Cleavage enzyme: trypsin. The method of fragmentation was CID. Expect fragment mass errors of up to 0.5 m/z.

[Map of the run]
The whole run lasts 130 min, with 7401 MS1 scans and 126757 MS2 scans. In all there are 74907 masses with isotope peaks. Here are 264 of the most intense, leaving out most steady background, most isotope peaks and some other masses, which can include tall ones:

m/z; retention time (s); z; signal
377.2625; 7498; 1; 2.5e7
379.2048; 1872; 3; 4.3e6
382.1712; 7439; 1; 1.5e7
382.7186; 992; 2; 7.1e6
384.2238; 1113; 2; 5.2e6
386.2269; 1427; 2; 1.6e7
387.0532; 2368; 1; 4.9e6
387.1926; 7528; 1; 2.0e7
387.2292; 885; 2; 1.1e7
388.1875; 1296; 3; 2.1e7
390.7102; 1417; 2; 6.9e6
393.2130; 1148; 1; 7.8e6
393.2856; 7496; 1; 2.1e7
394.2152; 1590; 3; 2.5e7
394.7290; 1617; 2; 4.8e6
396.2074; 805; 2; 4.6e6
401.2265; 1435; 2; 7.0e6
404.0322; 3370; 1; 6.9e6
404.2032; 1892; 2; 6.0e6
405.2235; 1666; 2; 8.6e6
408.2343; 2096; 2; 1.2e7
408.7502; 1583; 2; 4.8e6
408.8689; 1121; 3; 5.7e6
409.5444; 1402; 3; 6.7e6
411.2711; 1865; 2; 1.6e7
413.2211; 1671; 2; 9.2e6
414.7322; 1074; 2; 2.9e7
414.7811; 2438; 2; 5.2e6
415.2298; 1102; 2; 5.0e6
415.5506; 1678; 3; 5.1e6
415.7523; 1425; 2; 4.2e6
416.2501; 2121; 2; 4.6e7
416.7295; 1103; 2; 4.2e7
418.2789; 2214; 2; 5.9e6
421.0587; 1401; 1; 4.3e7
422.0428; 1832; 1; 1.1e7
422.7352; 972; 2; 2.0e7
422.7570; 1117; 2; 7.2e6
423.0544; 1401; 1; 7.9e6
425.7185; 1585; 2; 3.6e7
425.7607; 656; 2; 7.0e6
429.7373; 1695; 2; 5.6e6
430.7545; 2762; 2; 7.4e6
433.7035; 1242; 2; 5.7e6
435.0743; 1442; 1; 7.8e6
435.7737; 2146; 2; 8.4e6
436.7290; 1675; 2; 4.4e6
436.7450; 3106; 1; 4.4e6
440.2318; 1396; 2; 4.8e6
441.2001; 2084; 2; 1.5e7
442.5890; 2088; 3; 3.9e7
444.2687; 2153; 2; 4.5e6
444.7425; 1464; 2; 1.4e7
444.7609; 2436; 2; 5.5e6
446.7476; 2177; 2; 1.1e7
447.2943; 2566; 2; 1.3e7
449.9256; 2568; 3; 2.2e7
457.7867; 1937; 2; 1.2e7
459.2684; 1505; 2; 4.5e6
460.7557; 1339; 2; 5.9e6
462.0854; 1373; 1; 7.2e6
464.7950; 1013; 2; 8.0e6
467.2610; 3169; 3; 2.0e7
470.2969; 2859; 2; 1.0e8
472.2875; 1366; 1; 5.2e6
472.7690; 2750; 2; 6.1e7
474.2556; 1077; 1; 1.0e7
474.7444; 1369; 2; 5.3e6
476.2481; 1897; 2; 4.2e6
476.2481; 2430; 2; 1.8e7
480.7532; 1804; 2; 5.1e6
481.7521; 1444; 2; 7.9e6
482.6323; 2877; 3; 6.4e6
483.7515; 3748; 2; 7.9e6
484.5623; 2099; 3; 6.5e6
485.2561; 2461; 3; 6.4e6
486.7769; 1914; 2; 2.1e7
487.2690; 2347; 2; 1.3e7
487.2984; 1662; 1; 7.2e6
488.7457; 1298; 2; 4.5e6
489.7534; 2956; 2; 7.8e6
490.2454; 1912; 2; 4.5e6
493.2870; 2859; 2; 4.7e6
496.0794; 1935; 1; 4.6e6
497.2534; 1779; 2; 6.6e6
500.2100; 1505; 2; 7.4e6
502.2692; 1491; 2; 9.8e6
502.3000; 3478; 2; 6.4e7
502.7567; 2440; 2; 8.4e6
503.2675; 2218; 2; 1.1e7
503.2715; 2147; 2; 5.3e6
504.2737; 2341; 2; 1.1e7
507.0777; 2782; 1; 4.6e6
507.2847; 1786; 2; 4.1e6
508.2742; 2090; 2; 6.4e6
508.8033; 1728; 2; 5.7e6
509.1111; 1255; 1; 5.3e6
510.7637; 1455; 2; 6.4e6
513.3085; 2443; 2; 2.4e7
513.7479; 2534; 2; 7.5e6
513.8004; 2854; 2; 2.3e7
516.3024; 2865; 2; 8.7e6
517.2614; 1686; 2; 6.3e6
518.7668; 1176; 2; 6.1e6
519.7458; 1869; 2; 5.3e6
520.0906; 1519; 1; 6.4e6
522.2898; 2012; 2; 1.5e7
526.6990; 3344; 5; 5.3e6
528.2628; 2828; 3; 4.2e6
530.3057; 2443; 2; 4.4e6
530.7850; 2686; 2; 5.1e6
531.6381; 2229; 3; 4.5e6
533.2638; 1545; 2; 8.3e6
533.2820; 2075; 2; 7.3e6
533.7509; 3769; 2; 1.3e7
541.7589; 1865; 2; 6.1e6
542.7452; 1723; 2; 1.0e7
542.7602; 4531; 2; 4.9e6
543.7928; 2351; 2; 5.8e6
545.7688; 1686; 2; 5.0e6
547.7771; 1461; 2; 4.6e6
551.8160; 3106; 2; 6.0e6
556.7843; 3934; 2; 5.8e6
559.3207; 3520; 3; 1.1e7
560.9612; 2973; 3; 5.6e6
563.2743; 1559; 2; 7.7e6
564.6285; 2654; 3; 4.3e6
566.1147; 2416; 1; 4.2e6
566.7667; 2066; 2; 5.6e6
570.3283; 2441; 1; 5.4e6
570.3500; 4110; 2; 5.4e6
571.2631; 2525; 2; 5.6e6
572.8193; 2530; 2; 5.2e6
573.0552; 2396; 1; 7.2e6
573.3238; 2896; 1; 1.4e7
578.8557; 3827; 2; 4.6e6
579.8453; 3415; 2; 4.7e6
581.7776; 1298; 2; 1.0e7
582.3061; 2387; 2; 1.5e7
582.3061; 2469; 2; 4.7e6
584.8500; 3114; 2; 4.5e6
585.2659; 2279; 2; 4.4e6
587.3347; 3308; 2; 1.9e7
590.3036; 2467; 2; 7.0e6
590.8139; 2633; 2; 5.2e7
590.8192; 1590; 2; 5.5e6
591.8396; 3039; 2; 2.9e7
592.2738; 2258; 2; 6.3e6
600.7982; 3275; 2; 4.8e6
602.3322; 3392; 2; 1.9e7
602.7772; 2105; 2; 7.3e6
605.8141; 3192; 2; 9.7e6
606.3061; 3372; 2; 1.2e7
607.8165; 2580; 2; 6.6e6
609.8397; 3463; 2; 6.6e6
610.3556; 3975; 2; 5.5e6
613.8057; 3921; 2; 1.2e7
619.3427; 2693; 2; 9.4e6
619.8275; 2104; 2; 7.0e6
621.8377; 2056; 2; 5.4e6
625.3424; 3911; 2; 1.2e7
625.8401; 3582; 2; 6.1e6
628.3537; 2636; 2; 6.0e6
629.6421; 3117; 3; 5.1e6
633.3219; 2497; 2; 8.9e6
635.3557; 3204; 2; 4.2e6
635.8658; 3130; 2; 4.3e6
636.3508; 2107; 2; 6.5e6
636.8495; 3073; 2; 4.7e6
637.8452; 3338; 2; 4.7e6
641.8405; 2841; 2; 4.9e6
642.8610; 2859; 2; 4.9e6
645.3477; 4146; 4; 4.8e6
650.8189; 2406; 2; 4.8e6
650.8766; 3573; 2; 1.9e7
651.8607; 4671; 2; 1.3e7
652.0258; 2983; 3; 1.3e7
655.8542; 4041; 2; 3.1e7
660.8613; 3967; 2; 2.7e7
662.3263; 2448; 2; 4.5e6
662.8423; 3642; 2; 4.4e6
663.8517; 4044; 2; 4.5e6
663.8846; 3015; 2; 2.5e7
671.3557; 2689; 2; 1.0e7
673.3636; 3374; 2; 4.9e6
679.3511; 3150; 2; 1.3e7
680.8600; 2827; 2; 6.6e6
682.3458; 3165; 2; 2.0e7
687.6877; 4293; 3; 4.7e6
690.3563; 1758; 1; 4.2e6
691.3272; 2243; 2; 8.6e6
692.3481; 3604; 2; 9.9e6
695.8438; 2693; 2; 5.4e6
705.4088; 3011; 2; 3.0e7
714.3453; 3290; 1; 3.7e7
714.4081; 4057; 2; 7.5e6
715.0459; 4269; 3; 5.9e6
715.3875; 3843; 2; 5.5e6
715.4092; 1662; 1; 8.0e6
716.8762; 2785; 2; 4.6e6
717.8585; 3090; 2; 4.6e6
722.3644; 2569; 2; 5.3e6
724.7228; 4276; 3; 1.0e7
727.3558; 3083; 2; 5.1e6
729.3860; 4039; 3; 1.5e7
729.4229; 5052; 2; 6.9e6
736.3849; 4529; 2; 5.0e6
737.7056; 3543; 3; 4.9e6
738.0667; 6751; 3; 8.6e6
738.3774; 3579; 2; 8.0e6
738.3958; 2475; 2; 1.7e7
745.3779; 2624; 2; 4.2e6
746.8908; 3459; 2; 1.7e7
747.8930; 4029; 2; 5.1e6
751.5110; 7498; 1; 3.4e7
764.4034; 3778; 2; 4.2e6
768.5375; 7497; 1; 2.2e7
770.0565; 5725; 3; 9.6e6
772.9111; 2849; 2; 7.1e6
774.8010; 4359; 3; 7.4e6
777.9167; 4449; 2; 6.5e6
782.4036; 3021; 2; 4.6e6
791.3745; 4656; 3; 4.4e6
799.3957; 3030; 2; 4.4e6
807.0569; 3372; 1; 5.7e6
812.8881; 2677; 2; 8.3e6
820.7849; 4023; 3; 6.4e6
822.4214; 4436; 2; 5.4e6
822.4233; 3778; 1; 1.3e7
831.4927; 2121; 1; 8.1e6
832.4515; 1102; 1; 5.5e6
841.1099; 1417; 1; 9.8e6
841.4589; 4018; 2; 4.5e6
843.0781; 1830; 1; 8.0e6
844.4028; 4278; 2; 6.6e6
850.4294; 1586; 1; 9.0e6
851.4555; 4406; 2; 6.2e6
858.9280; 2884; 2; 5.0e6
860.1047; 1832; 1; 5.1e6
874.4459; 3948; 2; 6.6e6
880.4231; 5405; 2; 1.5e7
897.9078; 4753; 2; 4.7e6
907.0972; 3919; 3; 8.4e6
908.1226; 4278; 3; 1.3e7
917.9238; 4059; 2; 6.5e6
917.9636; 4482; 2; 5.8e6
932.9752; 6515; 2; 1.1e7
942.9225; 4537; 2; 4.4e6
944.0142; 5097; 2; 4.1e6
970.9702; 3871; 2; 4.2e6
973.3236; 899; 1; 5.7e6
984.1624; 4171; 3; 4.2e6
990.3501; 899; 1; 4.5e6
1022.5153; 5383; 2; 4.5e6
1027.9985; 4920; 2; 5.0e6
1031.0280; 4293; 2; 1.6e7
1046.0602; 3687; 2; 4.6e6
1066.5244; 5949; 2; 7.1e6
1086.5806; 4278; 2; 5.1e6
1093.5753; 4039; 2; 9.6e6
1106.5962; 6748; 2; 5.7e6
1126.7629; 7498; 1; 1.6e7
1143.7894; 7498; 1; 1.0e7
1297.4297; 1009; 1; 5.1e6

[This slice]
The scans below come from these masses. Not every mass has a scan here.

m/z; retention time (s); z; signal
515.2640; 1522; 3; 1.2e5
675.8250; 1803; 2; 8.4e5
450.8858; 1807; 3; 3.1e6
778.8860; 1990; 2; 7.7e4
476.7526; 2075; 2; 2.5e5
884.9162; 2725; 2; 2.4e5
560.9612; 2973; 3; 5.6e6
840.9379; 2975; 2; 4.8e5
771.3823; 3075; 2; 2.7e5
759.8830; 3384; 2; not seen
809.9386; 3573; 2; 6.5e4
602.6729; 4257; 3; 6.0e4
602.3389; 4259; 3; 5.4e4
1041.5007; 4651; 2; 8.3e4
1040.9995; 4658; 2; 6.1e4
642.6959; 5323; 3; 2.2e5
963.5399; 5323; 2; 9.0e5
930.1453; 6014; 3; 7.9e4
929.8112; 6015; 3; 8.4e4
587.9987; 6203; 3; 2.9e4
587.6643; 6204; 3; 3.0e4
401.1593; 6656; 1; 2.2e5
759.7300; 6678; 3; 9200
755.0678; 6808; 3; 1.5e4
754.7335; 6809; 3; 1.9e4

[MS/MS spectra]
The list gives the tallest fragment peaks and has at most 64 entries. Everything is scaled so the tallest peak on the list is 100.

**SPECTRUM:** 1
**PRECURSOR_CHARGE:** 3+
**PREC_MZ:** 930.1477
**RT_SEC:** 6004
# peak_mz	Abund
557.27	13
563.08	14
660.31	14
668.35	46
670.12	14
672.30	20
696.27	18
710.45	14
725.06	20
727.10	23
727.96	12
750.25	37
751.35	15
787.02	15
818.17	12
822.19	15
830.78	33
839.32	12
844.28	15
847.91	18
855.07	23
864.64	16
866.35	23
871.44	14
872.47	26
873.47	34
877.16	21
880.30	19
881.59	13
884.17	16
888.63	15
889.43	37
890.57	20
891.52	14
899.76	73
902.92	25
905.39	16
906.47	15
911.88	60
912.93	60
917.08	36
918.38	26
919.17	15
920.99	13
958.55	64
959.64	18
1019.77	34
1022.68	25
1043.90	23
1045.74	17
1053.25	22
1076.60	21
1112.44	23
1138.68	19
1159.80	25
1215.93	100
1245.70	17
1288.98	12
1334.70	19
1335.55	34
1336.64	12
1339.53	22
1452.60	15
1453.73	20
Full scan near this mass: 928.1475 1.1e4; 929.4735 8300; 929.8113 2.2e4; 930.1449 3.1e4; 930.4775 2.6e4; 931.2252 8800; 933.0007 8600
Matched peaks: 672.30 b6 | 727.10 b14^2 | 750.25 y6 | 751.35 y6+i | 830.78 y14^2 | 866.35 y15^2 | 872.47 b8 | 889.43 b17^2 | 1022.68 y18^2 | 1334.70 y11 | 1339.53 b13 | 1452.60 b14
Potential peptides:
1. NSNDQLAEPSAVLLPLDQMPAFFLR with an M+2 precursor (80%)

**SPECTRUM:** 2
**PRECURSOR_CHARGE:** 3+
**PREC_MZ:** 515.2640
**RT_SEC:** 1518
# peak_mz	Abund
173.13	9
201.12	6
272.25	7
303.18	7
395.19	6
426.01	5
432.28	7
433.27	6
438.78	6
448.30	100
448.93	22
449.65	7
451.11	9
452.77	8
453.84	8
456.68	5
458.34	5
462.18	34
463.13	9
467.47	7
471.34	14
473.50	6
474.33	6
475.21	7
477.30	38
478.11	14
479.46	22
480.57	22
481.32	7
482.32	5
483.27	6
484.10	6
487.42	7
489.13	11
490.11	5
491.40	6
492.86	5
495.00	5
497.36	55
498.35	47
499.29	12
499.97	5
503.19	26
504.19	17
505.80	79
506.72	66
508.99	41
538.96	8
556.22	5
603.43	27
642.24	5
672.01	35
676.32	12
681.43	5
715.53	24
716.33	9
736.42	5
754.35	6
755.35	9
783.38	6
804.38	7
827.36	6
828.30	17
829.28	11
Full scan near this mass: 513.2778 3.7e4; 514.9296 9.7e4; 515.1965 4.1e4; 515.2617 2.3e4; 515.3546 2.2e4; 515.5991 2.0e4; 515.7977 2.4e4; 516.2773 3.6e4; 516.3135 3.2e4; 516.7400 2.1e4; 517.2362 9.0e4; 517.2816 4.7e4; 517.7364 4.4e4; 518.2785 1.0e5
Matched peaks: 173.13 a2 | 201.12 b2 | 303.18 y2 | 395.19 y6^2 | 432.28 y3 | 438.78 y7^2 | 448.30 y11^3 | 477.30 y12^3 | 508.99 p-H2O^3 | 538.96 y9^2 | 556.22 b10^2 | 603.43 y10^2 | 672.01 y11^2 | 676.32 y5 | 715.53 y12^2 | 754.35 b7
Potential peptides:
1. ISHESISLDEEKR with an M+1 precursor (99%)

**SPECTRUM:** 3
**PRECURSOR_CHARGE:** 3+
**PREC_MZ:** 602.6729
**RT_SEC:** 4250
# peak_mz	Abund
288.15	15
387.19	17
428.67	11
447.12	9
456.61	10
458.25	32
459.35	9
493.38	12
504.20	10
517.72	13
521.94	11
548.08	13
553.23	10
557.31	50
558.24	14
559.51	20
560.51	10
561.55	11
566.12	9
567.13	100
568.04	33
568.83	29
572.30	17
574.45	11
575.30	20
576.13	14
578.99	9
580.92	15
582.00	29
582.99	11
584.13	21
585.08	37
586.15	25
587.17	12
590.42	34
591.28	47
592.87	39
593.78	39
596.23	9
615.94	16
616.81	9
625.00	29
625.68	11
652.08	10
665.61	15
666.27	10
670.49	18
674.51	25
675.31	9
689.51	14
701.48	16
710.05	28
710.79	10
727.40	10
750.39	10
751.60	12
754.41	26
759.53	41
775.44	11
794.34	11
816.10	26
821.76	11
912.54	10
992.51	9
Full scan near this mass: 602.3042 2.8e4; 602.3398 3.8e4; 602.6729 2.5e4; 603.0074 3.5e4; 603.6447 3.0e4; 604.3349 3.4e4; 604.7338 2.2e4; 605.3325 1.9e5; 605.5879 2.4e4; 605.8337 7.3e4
Matched peaks: 288.15 y2 | 387.19 y3 | 447.12 b9^2 | 458.25 y4 | 459.35 y4+i | 504.20 b10^2 | 553.23 b5 | 557.31 y5 | 558.24 y5+i | 625.00 b12^2 | 666.27 b6 | 670.49 y6 | 674.51 b13^2 | 710.05 b14^2 | 759.53 b15^2 | 794.34 b8 | 816.10 b16^2 | 912.54 y8
Potential peptides:
1. QHESALGAVNQLVAVLR with an M+1 precursor (99%)

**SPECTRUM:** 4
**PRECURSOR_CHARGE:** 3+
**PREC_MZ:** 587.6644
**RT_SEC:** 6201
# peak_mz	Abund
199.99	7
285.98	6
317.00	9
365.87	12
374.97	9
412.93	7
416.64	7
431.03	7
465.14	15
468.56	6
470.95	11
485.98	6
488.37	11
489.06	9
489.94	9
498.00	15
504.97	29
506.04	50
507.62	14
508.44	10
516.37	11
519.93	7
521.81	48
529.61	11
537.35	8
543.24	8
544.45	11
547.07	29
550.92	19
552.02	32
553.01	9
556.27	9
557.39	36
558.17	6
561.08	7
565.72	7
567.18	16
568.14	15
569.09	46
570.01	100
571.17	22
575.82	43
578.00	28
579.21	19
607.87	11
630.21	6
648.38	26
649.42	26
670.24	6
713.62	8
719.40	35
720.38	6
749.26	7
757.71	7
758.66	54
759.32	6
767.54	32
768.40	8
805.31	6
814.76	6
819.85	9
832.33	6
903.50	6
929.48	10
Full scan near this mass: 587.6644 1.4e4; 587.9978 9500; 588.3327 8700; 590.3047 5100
Matched peaks: 317.00 y3 | 465.14 b8^2 | 516.37 y10^2 | 521.81 b9^2 | 547.07 y5 | 557.39 b10^2 | 607.87 b11^2 | 648.38 y6 | 719.40 y7 | 720.38 y7+i | 767.54 y14^2 | 832.33 y8 | 903.50 y9 | 929.48 b8
Potential peptides:
1. NLFELIQAIATTEGLK (99%)

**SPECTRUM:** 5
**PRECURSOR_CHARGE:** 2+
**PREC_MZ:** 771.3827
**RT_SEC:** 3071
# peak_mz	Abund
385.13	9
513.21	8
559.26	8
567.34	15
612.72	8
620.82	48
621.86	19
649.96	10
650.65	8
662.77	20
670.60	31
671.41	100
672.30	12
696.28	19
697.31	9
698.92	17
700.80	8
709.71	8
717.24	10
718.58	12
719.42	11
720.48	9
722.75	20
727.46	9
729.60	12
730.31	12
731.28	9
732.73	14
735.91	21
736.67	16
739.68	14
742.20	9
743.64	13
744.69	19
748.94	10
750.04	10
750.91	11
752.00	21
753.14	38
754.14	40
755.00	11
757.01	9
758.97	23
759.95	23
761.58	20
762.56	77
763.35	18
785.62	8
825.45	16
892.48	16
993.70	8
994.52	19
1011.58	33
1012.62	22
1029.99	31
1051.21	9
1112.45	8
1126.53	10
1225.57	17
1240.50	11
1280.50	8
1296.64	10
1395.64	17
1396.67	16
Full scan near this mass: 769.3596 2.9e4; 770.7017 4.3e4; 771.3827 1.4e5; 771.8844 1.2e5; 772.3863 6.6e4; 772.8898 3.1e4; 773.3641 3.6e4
Matched peaks: 513.21 b5-H2O | 567.34 y5 | 620.82 y10^2 | 671.41 y11^2 | 696.28 y6 | 697.31 y6+i | 717.24 b6 | 762.56 p-H2O^2 | 825.45 y7 | 993.70 y8-H2O | 994.52 y8-NH3 | 1011.58 y8 | 1012.62 y8+i | 1112.45 b9 | 1126.53 y9 | 1225.57 b10 | 1240.50 y10 | 1296.64 b11 | 1395.64 b12 | 1396.67 b12+i
Potential peptides:
1. SLTNDWEEHLAVK (80%)
2. SITNDWEEHLAVK (15%)
Mass alone cannot separate the I and L versions.

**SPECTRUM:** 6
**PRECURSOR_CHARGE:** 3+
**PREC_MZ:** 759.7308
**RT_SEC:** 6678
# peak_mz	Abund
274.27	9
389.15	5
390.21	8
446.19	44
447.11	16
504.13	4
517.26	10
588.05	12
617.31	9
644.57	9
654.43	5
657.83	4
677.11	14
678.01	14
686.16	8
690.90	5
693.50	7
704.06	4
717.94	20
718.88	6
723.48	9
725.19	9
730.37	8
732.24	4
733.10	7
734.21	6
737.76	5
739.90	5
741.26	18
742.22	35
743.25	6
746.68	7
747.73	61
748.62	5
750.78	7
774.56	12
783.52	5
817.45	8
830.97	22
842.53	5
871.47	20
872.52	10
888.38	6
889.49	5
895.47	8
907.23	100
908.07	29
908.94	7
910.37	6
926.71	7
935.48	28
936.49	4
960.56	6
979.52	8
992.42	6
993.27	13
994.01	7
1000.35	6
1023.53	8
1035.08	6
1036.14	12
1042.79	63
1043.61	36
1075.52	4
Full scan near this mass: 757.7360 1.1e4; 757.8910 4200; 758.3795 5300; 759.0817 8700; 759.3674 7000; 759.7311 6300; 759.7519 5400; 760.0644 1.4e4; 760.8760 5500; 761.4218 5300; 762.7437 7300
Matched peaks: 588.05 b10^2 | 617.31 y5 | 644.57 b11^2 | 717.94 b12^2 | 730.37 y6 | 732.24 b6 | 774.56 b13^2 | 830.97 b14^2 | 895.47 b15^2 | 1023.53 b17^2 | 1075.52 b9
Potential peptides:
1. M[Oxidation]LDDQIETIVLFLLEQQGR (60%)

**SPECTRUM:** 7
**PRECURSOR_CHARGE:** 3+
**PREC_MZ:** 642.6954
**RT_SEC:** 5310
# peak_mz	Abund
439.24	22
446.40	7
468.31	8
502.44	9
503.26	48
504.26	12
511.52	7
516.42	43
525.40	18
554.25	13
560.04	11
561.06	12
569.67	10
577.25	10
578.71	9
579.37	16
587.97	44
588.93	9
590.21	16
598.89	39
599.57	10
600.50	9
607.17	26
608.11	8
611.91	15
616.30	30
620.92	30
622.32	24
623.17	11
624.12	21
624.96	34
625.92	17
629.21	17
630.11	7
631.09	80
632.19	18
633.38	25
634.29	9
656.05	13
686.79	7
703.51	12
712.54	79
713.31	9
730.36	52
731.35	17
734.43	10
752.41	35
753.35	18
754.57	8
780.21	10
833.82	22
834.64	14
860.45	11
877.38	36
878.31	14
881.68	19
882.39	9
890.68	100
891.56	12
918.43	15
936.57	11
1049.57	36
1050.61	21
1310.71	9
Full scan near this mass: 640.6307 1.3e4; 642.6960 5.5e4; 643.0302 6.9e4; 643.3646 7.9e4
Matched peaks: 439.24 y7^2 | 503.26 y4 | 504.26 y4+i | 516.42 b10-H2O^2 | 525.40 b10^2 | 554.25 b5 | 587.97 y10^2 | 598.89 b11^2 | 616.30 y5 | 633.38 b6-H2O | 634.29 b6-H2O+i | 656.05 b12^2 | 686.79 y12^2 | 703.51 b13-H2O^2 | 712.54 b13^2 | 730.36 y6 | 731.35 y6+i | 734.43 b7-H2O or y13-H2O^2 | 752.41 b7 | 753.35 b7+i | 833.82 b15^2 | 860.45 y7-NH3 | 877.38 y7 | 878.31 y7+i | 881.68 b16-H2O^2 | 890.68 b16^2 | 918.43 b9-H2O | 936.57 b9 | 1049.57 b10 | 1050.61 b10+i | 1310.71 b12
Potential peptides:
1. VPFPLPTPSIFNLDQIK (90%)

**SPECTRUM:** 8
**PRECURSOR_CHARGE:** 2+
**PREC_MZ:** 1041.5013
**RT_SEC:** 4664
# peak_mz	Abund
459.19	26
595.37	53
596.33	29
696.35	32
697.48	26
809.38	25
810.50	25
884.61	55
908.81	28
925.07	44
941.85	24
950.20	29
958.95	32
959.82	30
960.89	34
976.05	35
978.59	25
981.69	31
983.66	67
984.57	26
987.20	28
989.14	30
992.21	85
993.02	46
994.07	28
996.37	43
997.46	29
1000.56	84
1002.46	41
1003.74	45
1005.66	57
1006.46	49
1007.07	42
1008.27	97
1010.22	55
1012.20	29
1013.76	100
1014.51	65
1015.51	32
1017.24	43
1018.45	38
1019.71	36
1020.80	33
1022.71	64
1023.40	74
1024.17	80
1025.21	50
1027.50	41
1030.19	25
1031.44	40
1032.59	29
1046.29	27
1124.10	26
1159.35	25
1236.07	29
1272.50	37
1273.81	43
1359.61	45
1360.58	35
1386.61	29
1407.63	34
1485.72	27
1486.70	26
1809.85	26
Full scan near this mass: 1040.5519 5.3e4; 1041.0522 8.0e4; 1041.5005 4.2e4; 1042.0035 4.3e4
Matched peaks: 459.19 y4 | 809.38 b8 | 884.61 y17^2 | 941.85 y18^2 | 1272.50 y12 | 1359.61 y13 | 1360.58 y13+i
Potential peptides:
1. VVDFGGFSNLGDDDLANIGR with an M+1 precursor (80%)

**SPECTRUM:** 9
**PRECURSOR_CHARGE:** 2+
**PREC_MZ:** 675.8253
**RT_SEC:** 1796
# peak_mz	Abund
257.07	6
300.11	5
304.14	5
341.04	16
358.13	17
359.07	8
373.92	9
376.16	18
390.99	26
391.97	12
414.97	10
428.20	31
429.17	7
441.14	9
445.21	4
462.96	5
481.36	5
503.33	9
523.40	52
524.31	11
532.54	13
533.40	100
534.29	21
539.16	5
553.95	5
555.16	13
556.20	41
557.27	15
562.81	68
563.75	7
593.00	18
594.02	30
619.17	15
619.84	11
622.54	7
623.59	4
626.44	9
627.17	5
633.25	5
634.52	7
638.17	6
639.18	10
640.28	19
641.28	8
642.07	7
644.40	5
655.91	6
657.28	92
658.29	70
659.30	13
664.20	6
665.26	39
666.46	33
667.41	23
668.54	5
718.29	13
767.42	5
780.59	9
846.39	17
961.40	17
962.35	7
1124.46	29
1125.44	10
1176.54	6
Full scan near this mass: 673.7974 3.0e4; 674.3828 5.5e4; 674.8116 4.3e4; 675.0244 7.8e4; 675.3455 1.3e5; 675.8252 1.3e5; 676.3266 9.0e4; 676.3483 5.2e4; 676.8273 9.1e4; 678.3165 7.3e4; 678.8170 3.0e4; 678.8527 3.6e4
Matched peaks: 304.14 y2 | 441.14 y3 | 481.36 y7^2 | 555.16 y4 | 562.81 y8^2 | 633.25 b5 | 718.29 y5 | 846.39 y6 | 961.40 y7 | 962.35 y7+i | 1124.46 y8 | 1125.44 y8+i | 1176.54 b9
Potential peptides:
1. ILYDQYNHER (99%)

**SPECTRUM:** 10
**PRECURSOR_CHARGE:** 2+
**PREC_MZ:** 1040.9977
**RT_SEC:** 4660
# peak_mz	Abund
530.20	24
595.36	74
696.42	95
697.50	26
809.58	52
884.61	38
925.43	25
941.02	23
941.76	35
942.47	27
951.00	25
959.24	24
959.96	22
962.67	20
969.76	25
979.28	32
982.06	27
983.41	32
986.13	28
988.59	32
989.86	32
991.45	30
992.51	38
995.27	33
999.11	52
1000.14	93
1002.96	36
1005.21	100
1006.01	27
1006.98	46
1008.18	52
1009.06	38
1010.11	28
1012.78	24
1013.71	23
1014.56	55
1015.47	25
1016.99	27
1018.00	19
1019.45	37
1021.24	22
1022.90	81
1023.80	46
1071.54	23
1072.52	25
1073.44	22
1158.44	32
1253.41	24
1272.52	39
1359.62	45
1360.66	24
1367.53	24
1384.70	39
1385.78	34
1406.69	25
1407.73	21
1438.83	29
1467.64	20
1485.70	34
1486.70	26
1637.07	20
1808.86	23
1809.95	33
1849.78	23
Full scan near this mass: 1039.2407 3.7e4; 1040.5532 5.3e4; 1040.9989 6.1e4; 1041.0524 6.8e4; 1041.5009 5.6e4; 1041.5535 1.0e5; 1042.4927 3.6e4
Matched peaks: 530.20 y5 | 809.58 b8 | 884.61 y17^2 | 941.76 y18^2 | 988.59 y9 | 991.45 y19^2 | 1158.44 y11 | 1272.52 y12 | 1359.62 y13 | 1360.66 y13+i | 1849.78 b18
Potential peptides:
1. VVDFGGFSNLGDDDLANIGR (99%)

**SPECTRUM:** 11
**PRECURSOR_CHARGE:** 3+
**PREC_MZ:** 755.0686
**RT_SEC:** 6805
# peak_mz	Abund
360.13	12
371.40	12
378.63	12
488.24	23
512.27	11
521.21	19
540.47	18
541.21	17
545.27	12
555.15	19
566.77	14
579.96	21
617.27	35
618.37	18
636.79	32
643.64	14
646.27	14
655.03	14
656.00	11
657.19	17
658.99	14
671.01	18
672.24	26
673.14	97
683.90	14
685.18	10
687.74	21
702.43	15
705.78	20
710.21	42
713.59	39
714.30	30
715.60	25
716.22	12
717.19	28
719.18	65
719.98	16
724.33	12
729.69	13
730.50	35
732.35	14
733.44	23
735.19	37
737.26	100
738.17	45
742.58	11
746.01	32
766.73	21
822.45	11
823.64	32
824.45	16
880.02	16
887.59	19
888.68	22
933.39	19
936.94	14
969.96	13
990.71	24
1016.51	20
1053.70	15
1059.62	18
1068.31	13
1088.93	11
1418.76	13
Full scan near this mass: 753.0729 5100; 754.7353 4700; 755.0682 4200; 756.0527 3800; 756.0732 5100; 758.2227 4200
Matched peaks: 360.13 b3 or y3 | 488.24 y4 | 579.96 b10^2 | 617.27 y5 | 618.37 y5+i | 636.79 b11^2 | 710.21 b12^2 | 716.22 b6 | 730.50 y6 | 766.73 b13^2 | 887.59 b15^2 | 990.71 y8 | 1059.62 b9 | 1418.76 b12
Potential peptides:
1. MLDDQIETIVLFLLEQQGR with an M+2 precursor (90%)

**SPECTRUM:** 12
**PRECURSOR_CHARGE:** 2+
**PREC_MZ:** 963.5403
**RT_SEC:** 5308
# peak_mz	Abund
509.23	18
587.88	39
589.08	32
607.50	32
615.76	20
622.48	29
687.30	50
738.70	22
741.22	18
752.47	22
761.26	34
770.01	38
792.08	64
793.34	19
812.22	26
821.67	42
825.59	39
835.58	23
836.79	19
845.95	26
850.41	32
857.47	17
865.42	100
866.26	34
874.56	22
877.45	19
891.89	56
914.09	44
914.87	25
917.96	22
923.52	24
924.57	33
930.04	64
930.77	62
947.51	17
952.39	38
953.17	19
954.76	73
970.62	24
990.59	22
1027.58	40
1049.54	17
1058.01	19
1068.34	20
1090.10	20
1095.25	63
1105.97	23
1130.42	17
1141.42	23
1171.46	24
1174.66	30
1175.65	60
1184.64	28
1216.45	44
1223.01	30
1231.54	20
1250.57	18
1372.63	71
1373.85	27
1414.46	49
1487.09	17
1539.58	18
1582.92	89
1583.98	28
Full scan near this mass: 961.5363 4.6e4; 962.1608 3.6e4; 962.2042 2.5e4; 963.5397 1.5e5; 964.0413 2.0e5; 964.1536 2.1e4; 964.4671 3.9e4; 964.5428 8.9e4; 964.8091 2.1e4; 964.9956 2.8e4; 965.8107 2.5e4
Same neutral mass as scan 7, in a different charge state and at about the same time. Recurring here: that scan's b7, b10, y7 and y10^2.
Matched peaks: 587.88 y10^2 | 687.30 y12^2 | 752.47 b7 | 792.08 y14^2 | 865.42 y15^2 | 877.45 y7 | 914.09 y16^2 | 954.76 p-H2O^2 | 990.59 y8 | 1049.54 b10 | 1174.66 y10 | 1372.63 y12 | 1582.92 y14 | 1583.98 y14+i
Potential peptides:
1. VPFPLPTPSIFNLDQIK (90%)

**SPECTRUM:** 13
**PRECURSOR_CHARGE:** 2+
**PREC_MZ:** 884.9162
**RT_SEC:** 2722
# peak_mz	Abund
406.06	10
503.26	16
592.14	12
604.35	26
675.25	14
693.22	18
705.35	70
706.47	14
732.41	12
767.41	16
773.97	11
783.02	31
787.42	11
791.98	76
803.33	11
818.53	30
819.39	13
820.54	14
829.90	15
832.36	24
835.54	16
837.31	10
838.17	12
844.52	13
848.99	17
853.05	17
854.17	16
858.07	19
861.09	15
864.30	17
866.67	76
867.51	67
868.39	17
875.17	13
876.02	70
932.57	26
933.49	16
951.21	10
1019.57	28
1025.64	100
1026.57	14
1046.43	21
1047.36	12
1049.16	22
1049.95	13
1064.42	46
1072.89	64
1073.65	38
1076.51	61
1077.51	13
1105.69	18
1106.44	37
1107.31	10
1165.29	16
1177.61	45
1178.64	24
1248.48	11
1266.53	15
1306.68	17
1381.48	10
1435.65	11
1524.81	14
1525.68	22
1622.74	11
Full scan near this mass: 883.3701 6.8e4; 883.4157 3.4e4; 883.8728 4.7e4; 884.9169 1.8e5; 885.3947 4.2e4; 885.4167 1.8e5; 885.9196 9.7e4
Matched peaks: 503.26 y4 | 592.14 b5 | 604.35 y5 | 675.25 b6-H2O | 693.22 b6 | 705.35 y6 | 706.47 y6+i | 783.02 y14-H2O^2 | 791.98 y14^2 | 818.53 y7 | 819.39 y7+i | 837.31 b8 | 876.02 p-H2O^2 | 932.57 y8 | 933.49 y8+i | 1019.57 y9 | 1046.43 b10-H2O | 1047.36 b10-H2O+i | 1064.42 b10 | 1076.51 y10 | 1077.51 y10+i | 1177.61 y11 | 1178.64 y11+i | 1248.48 b12-H2O | 1266.53 b12 | 1306.68 y12 | 1381.48 b13 | 1435.65 y13 | 1622.74 b15
Potential peptides:
1. SVM[Oxidation]EETGSNITTDQLK (99%)

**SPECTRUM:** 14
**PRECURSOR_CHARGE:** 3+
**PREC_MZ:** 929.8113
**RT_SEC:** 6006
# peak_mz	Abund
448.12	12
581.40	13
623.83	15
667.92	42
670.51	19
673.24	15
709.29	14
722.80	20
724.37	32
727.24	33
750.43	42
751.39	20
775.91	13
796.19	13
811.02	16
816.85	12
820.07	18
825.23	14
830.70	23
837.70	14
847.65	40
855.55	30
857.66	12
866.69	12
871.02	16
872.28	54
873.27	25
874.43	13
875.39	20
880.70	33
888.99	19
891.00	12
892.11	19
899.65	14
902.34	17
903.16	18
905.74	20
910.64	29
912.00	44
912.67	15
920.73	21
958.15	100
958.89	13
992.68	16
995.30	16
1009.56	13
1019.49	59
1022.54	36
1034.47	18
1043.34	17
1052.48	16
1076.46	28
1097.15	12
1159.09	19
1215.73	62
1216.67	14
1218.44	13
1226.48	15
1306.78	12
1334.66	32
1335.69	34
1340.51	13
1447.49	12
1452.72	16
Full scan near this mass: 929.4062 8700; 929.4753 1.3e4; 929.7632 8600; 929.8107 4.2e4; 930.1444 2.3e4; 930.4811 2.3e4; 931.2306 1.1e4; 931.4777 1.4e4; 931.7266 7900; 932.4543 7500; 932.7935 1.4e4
Matched peaks: 667.92 y11^2 | 670.51 b13^2 | 673.24 b6 | 724.37 y12^2 | 727.24 b14^2 or b7-NH3 | 750.43 y6 | 751.39 y6+i | 830.70 y14^2 | 872.28 b8 | 873.27 b8+i | 880.70 b17-H2O^2 | 958.15 y17^2 | 1009.56 y8 | 1019.49 b19^2 | 1022.54 y18^2 | 1226.48 b12 | 1306.78 b24^2 | 1334.66 y11 | 1452.72 b14
Potential peptides:
1. NSDDQLAQPSAVLLPLDQMPAFFLR with an M+1 precursor (50%)
2. NSNDQLAEPSAVLLPLDQMPAFFLR with an M+1 precursor (40%)
Different peptides fit this precursor.

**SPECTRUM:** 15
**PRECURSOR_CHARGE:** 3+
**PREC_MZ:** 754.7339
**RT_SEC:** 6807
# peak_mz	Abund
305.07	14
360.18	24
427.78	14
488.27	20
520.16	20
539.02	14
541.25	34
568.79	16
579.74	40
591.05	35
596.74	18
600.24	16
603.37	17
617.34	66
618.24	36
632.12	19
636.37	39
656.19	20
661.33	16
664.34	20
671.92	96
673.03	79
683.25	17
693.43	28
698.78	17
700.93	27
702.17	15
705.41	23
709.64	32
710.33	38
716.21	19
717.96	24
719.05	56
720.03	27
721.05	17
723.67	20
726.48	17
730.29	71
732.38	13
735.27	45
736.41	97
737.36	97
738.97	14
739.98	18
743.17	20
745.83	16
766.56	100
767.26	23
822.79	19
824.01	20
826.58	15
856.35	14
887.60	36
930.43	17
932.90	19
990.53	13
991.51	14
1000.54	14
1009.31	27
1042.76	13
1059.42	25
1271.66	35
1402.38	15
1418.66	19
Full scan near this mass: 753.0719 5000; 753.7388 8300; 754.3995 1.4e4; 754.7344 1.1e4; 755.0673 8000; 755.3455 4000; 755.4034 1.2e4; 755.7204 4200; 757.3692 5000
Matched peaks: 360.18 y3 or b3 | 488.27 y4 | 579.74 b10^2 | 600.24 y5-NH3 | 603.37 b5 | 617.34 y5 | 618.24 y5+i | 636.37 b11^2 | 710.33 b12^2 | 716.21 b6 | 730.29 y6 | 766.56 b13^2 | 887.60 b15^2 | 990.53 y8 | 1009.31 y17^2 | 1059.42 b9 | 1271.66 b11 | 1418.66 b12
Potential peptides:
1. MLDDQIETIVLFLLEQQGR with an M+1 precursor (99%)

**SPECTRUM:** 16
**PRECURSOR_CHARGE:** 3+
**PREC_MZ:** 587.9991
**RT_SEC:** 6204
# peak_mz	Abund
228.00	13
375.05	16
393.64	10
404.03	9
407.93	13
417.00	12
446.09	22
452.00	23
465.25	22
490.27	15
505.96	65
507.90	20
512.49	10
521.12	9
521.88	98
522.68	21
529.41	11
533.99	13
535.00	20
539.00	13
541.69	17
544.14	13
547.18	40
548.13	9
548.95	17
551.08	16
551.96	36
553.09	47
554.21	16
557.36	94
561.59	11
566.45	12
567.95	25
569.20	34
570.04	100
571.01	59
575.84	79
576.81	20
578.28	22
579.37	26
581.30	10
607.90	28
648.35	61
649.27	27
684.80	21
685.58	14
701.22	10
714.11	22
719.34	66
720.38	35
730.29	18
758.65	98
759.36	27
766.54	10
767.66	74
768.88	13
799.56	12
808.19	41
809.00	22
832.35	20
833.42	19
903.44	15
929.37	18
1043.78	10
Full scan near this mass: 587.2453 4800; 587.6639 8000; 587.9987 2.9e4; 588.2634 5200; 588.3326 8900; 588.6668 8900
Matched peaks: 228.00 b2 | 375.05 b3 | 417.00 y8^2 | 446.09 y4 | 465.25 b8^2 | 521.88 b9^2 | 547.18 y5 | 548.13 y5+i | 557.36 b10^2 | 607.90 b11^2 | 648.35 y6 | 649.27 y6+i | 701.22 y7-H2O | 719.34 y7 | 720.38 y7+i | 730.29 b6 | 767.66 y14^2 | 808.19 b15^2 | 832.35 y8 | 903.44 y9 | 929.37 b8
Potential peptides:
1. NLFELIQAIATTEGLK with an M+1 precursor (99%)

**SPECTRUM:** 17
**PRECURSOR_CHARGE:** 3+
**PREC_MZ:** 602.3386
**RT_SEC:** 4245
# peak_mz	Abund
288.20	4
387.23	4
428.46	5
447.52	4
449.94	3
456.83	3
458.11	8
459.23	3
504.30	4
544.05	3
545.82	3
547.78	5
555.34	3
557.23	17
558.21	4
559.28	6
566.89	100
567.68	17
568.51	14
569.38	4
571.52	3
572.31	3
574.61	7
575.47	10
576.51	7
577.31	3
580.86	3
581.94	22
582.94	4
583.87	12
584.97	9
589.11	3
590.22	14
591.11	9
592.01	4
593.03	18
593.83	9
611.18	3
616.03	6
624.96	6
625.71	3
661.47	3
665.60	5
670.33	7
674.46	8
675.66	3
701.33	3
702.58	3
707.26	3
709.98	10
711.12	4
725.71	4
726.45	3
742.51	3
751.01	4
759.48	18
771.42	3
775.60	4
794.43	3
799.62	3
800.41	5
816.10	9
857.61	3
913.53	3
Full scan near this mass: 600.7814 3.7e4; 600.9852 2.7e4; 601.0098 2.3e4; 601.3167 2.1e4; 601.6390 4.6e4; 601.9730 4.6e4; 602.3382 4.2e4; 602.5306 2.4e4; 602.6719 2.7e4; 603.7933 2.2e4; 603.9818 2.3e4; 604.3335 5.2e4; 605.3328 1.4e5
Matched peaks: 288.20 y2 | 387.23 y3 | 458.11 y4 | 459.23 y4+i | 557.23 y5 | 558.21 y5+i | 670.33 y6 | 709.98 b14^2 | 759.48 b15^2 | 816.10 b16^2
Potential peptides:
1. QHESALGAVNQLVAVLR (99%)

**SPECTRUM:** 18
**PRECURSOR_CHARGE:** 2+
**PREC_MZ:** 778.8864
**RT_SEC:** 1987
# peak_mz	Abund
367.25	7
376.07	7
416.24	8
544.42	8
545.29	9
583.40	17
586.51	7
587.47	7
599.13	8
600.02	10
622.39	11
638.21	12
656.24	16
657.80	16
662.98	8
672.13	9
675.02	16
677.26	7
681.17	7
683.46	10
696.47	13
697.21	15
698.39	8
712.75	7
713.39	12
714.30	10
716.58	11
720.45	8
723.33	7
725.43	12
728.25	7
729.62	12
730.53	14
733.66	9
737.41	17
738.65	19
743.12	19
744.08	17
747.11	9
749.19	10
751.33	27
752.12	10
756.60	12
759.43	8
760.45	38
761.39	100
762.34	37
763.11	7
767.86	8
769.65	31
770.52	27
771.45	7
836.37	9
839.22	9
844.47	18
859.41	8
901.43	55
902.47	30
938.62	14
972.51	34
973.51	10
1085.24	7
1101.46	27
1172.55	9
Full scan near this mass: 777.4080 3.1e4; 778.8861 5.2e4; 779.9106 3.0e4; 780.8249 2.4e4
Matched peaks: 367.25 b4-H2O | 416.24 y3 | 544.42 y4 | 622.39 y12^2 | 656.24 b7 | 657.80 y13^2 | 713.39 b8 | 769.65 p-H2O^2 | 844.47 y7 | 901.43 y8 | 902.47 y8+i | 972.51 y9 | 973.51 y9+i | 1101.46 y10 | 1172.55 y11
Potential peptides:
1. ELAAAEAGGDQQQLR (99%)

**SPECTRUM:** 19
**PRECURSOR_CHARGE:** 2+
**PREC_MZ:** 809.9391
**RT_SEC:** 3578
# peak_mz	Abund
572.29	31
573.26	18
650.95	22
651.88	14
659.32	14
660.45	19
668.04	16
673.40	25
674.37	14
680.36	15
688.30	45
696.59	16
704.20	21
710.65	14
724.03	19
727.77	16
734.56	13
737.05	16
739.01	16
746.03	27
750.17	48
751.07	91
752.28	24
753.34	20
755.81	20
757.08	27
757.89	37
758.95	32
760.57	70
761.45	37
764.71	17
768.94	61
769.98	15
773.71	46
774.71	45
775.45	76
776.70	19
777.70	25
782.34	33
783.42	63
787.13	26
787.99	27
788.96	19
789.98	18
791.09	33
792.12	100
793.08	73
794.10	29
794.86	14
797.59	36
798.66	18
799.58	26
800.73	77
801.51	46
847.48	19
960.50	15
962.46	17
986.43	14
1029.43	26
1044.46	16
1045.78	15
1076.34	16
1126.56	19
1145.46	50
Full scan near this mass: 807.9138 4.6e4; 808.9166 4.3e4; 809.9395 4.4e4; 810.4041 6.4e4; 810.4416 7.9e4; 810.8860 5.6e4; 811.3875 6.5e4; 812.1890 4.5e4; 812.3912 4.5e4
Matched peaks: 572.29 y5 | 659.32 b6 | 673.40 y6 | 674.37 y6+i | 760.57 y7 | 761.45 y7+i | 800.73 p-H2O^2 | 847.48 y8 | 960.50 y9 | 1126.56 b11-H2O
Potential peptides:
1. MLATLELSSTPINTK (99%)

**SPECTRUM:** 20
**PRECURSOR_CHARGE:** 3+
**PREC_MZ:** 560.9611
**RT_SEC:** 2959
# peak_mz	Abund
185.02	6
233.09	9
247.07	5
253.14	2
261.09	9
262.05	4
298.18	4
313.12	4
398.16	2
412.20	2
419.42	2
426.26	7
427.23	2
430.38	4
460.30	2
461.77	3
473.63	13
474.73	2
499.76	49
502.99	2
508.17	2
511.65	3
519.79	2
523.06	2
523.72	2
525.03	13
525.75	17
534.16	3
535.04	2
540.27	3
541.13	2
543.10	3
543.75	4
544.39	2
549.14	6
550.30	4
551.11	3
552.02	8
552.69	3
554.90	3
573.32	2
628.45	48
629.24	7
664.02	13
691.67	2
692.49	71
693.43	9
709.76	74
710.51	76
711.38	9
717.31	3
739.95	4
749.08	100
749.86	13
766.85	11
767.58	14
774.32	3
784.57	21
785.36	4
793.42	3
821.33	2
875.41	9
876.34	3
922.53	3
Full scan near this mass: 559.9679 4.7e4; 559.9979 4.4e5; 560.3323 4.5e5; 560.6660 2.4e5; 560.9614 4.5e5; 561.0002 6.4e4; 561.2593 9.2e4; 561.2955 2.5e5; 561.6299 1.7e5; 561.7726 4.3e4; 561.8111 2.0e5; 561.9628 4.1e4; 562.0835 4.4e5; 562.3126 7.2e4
Matched peaks: 185.02 b2 | 298.18 b3 | 426.26 b5 | 427.23 b5+i | 499.76 y14^3 | 628.45 y11^2 | 664.02 y12^2 | 692.49 y13^2 | 749.08 y14^2 | 784.57 y15^2
Potential peptides:
1. IAIGAPGELSHPDTFR (99%)

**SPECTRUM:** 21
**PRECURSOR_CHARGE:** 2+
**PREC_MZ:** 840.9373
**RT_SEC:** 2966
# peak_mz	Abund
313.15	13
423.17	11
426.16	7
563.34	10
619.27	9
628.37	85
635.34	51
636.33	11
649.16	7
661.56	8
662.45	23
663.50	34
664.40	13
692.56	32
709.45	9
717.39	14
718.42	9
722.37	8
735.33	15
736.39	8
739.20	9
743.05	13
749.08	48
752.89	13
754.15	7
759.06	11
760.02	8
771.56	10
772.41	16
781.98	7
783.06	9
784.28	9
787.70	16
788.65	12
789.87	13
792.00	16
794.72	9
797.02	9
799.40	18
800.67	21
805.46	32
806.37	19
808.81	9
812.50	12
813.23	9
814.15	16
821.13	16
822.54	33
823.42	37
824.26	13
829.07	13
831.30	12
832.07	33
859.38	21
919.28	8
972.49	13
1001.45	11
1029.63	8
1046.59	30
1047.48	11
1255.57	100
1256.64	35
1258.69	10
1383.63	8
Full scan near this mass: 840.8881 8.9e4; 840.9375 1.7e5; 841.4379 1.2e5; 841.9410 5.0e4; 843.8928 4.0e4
The same neutral mass as scan 20, at another charge and at about the same time. Recurring here: that scan's b5, y11^2, y13^2 and y14^2.
Matched peaks: 423.17 y3 | 426.16 b5 | 563.34 b7-NH3 or b12-H2O^2 | 628.37 y11^2 | 635.34 y5 | 636.33 y5+i | 692.56 y13^2 | 709.45 b8 | 749.08 y14^2 | 754.15 b15^2 | 772.41 y6 | 822.54 b9 | 832.07 p-H2O^2 | 859.38 y7 | 972.49 y8 | 1046.59 b11 | 1047.48 b11+i | 1255.57 y11 | 1256.64 y11+i | 1258.69 b13 | 1383.63 y13
Potential peptides:
1. IAIGAPGELSHPDTFR (99%)

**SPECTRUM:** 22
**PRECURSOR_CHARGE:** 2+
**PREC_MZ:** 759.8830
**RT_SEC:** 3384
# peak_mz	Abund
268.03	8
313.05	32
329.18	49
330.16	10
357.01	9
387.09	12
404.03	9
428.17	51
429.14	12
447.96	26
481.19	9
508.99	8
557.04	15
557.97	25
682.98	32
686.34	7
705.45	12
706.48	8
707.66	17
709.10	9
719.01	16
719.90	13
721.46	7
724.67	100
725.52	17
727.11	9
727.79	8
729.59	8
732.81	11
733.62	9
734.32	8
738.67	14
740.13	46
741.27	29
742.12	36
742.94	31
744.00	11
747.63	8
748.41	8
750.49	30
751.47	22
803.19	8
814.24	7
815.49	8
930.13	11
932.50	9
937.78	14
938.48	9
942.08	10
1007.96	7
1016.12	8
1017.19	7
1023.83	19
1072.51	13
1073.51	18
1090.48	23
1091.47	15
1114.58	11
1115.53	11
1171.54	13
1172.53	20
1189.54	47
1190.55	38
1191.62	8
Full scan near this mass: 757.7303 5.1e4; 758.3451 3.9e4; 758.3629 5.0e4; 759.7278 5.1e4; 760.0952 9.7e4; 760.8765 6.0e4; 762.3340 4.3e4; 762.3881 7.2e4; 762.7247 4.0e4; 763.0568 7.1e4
Matched peaks: none
Potential peptides: no peptide assigned

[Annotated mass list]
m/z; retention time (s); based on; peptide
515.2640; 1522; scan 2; ISHESISLDEEKR with an M+1 precursor
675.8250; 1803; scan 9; ILYDQYNHER
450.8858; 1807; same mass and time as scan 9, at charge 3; ILYDQYNHER
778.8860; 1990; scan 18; ELAAAEAGGDQQQLR
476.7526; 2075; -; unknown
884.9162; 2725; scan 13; SVM[Oxidation]EETGSNITTDQLK
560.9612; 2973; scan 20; IAIGAPGELSHPDTFR
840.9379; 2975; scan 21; IAIGAPGELSHPDTFR
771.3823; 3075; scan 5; SLTNDWEEHLAVK (I or L uncertain)
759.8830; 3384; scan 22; unknown
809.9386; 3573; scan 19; MLATLELSSTPINTK
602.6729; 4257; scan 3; QHESALGAVNQLVAVLR with an M+1 precursor
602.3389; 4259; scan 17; QHESALGAVNQLVAVLR
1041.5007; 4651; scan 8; VVDFGGFSNLGDDDLANIGR with an M+1 precursor (uncertain)
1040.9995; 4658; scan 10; VVDFGGFSNLGDDDLANIGR
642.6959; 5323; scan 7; VPFPLPTPSIFNLDQIK
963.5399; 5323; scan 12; VPFPLPTPSIFNLDQIK
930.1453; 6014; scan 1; NSNDQLAEPSAVLLPLDQMPAFFLR with an M+2 precursor (uncertain)
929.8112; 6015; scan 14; NSDDQLAQPSAVLLPLDQMPAFFLR with an M+1 precursor (only a guess)
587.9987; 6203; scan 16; NLFELIQAIATTEGLK with an M+1 precursor
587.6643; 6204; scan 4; NLFELIQAIATTEGLK
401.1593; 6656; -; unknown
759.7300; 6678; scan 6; M[Oxidation]LDDQIETIVLFLLEQQGR (uncertain)
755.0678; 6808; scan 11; MLDDQIETIVLFLLEQQGR with an M+2 precursor
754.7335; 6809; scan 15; MLDDQIETIVLFLLEQQGR with an M+1 precursor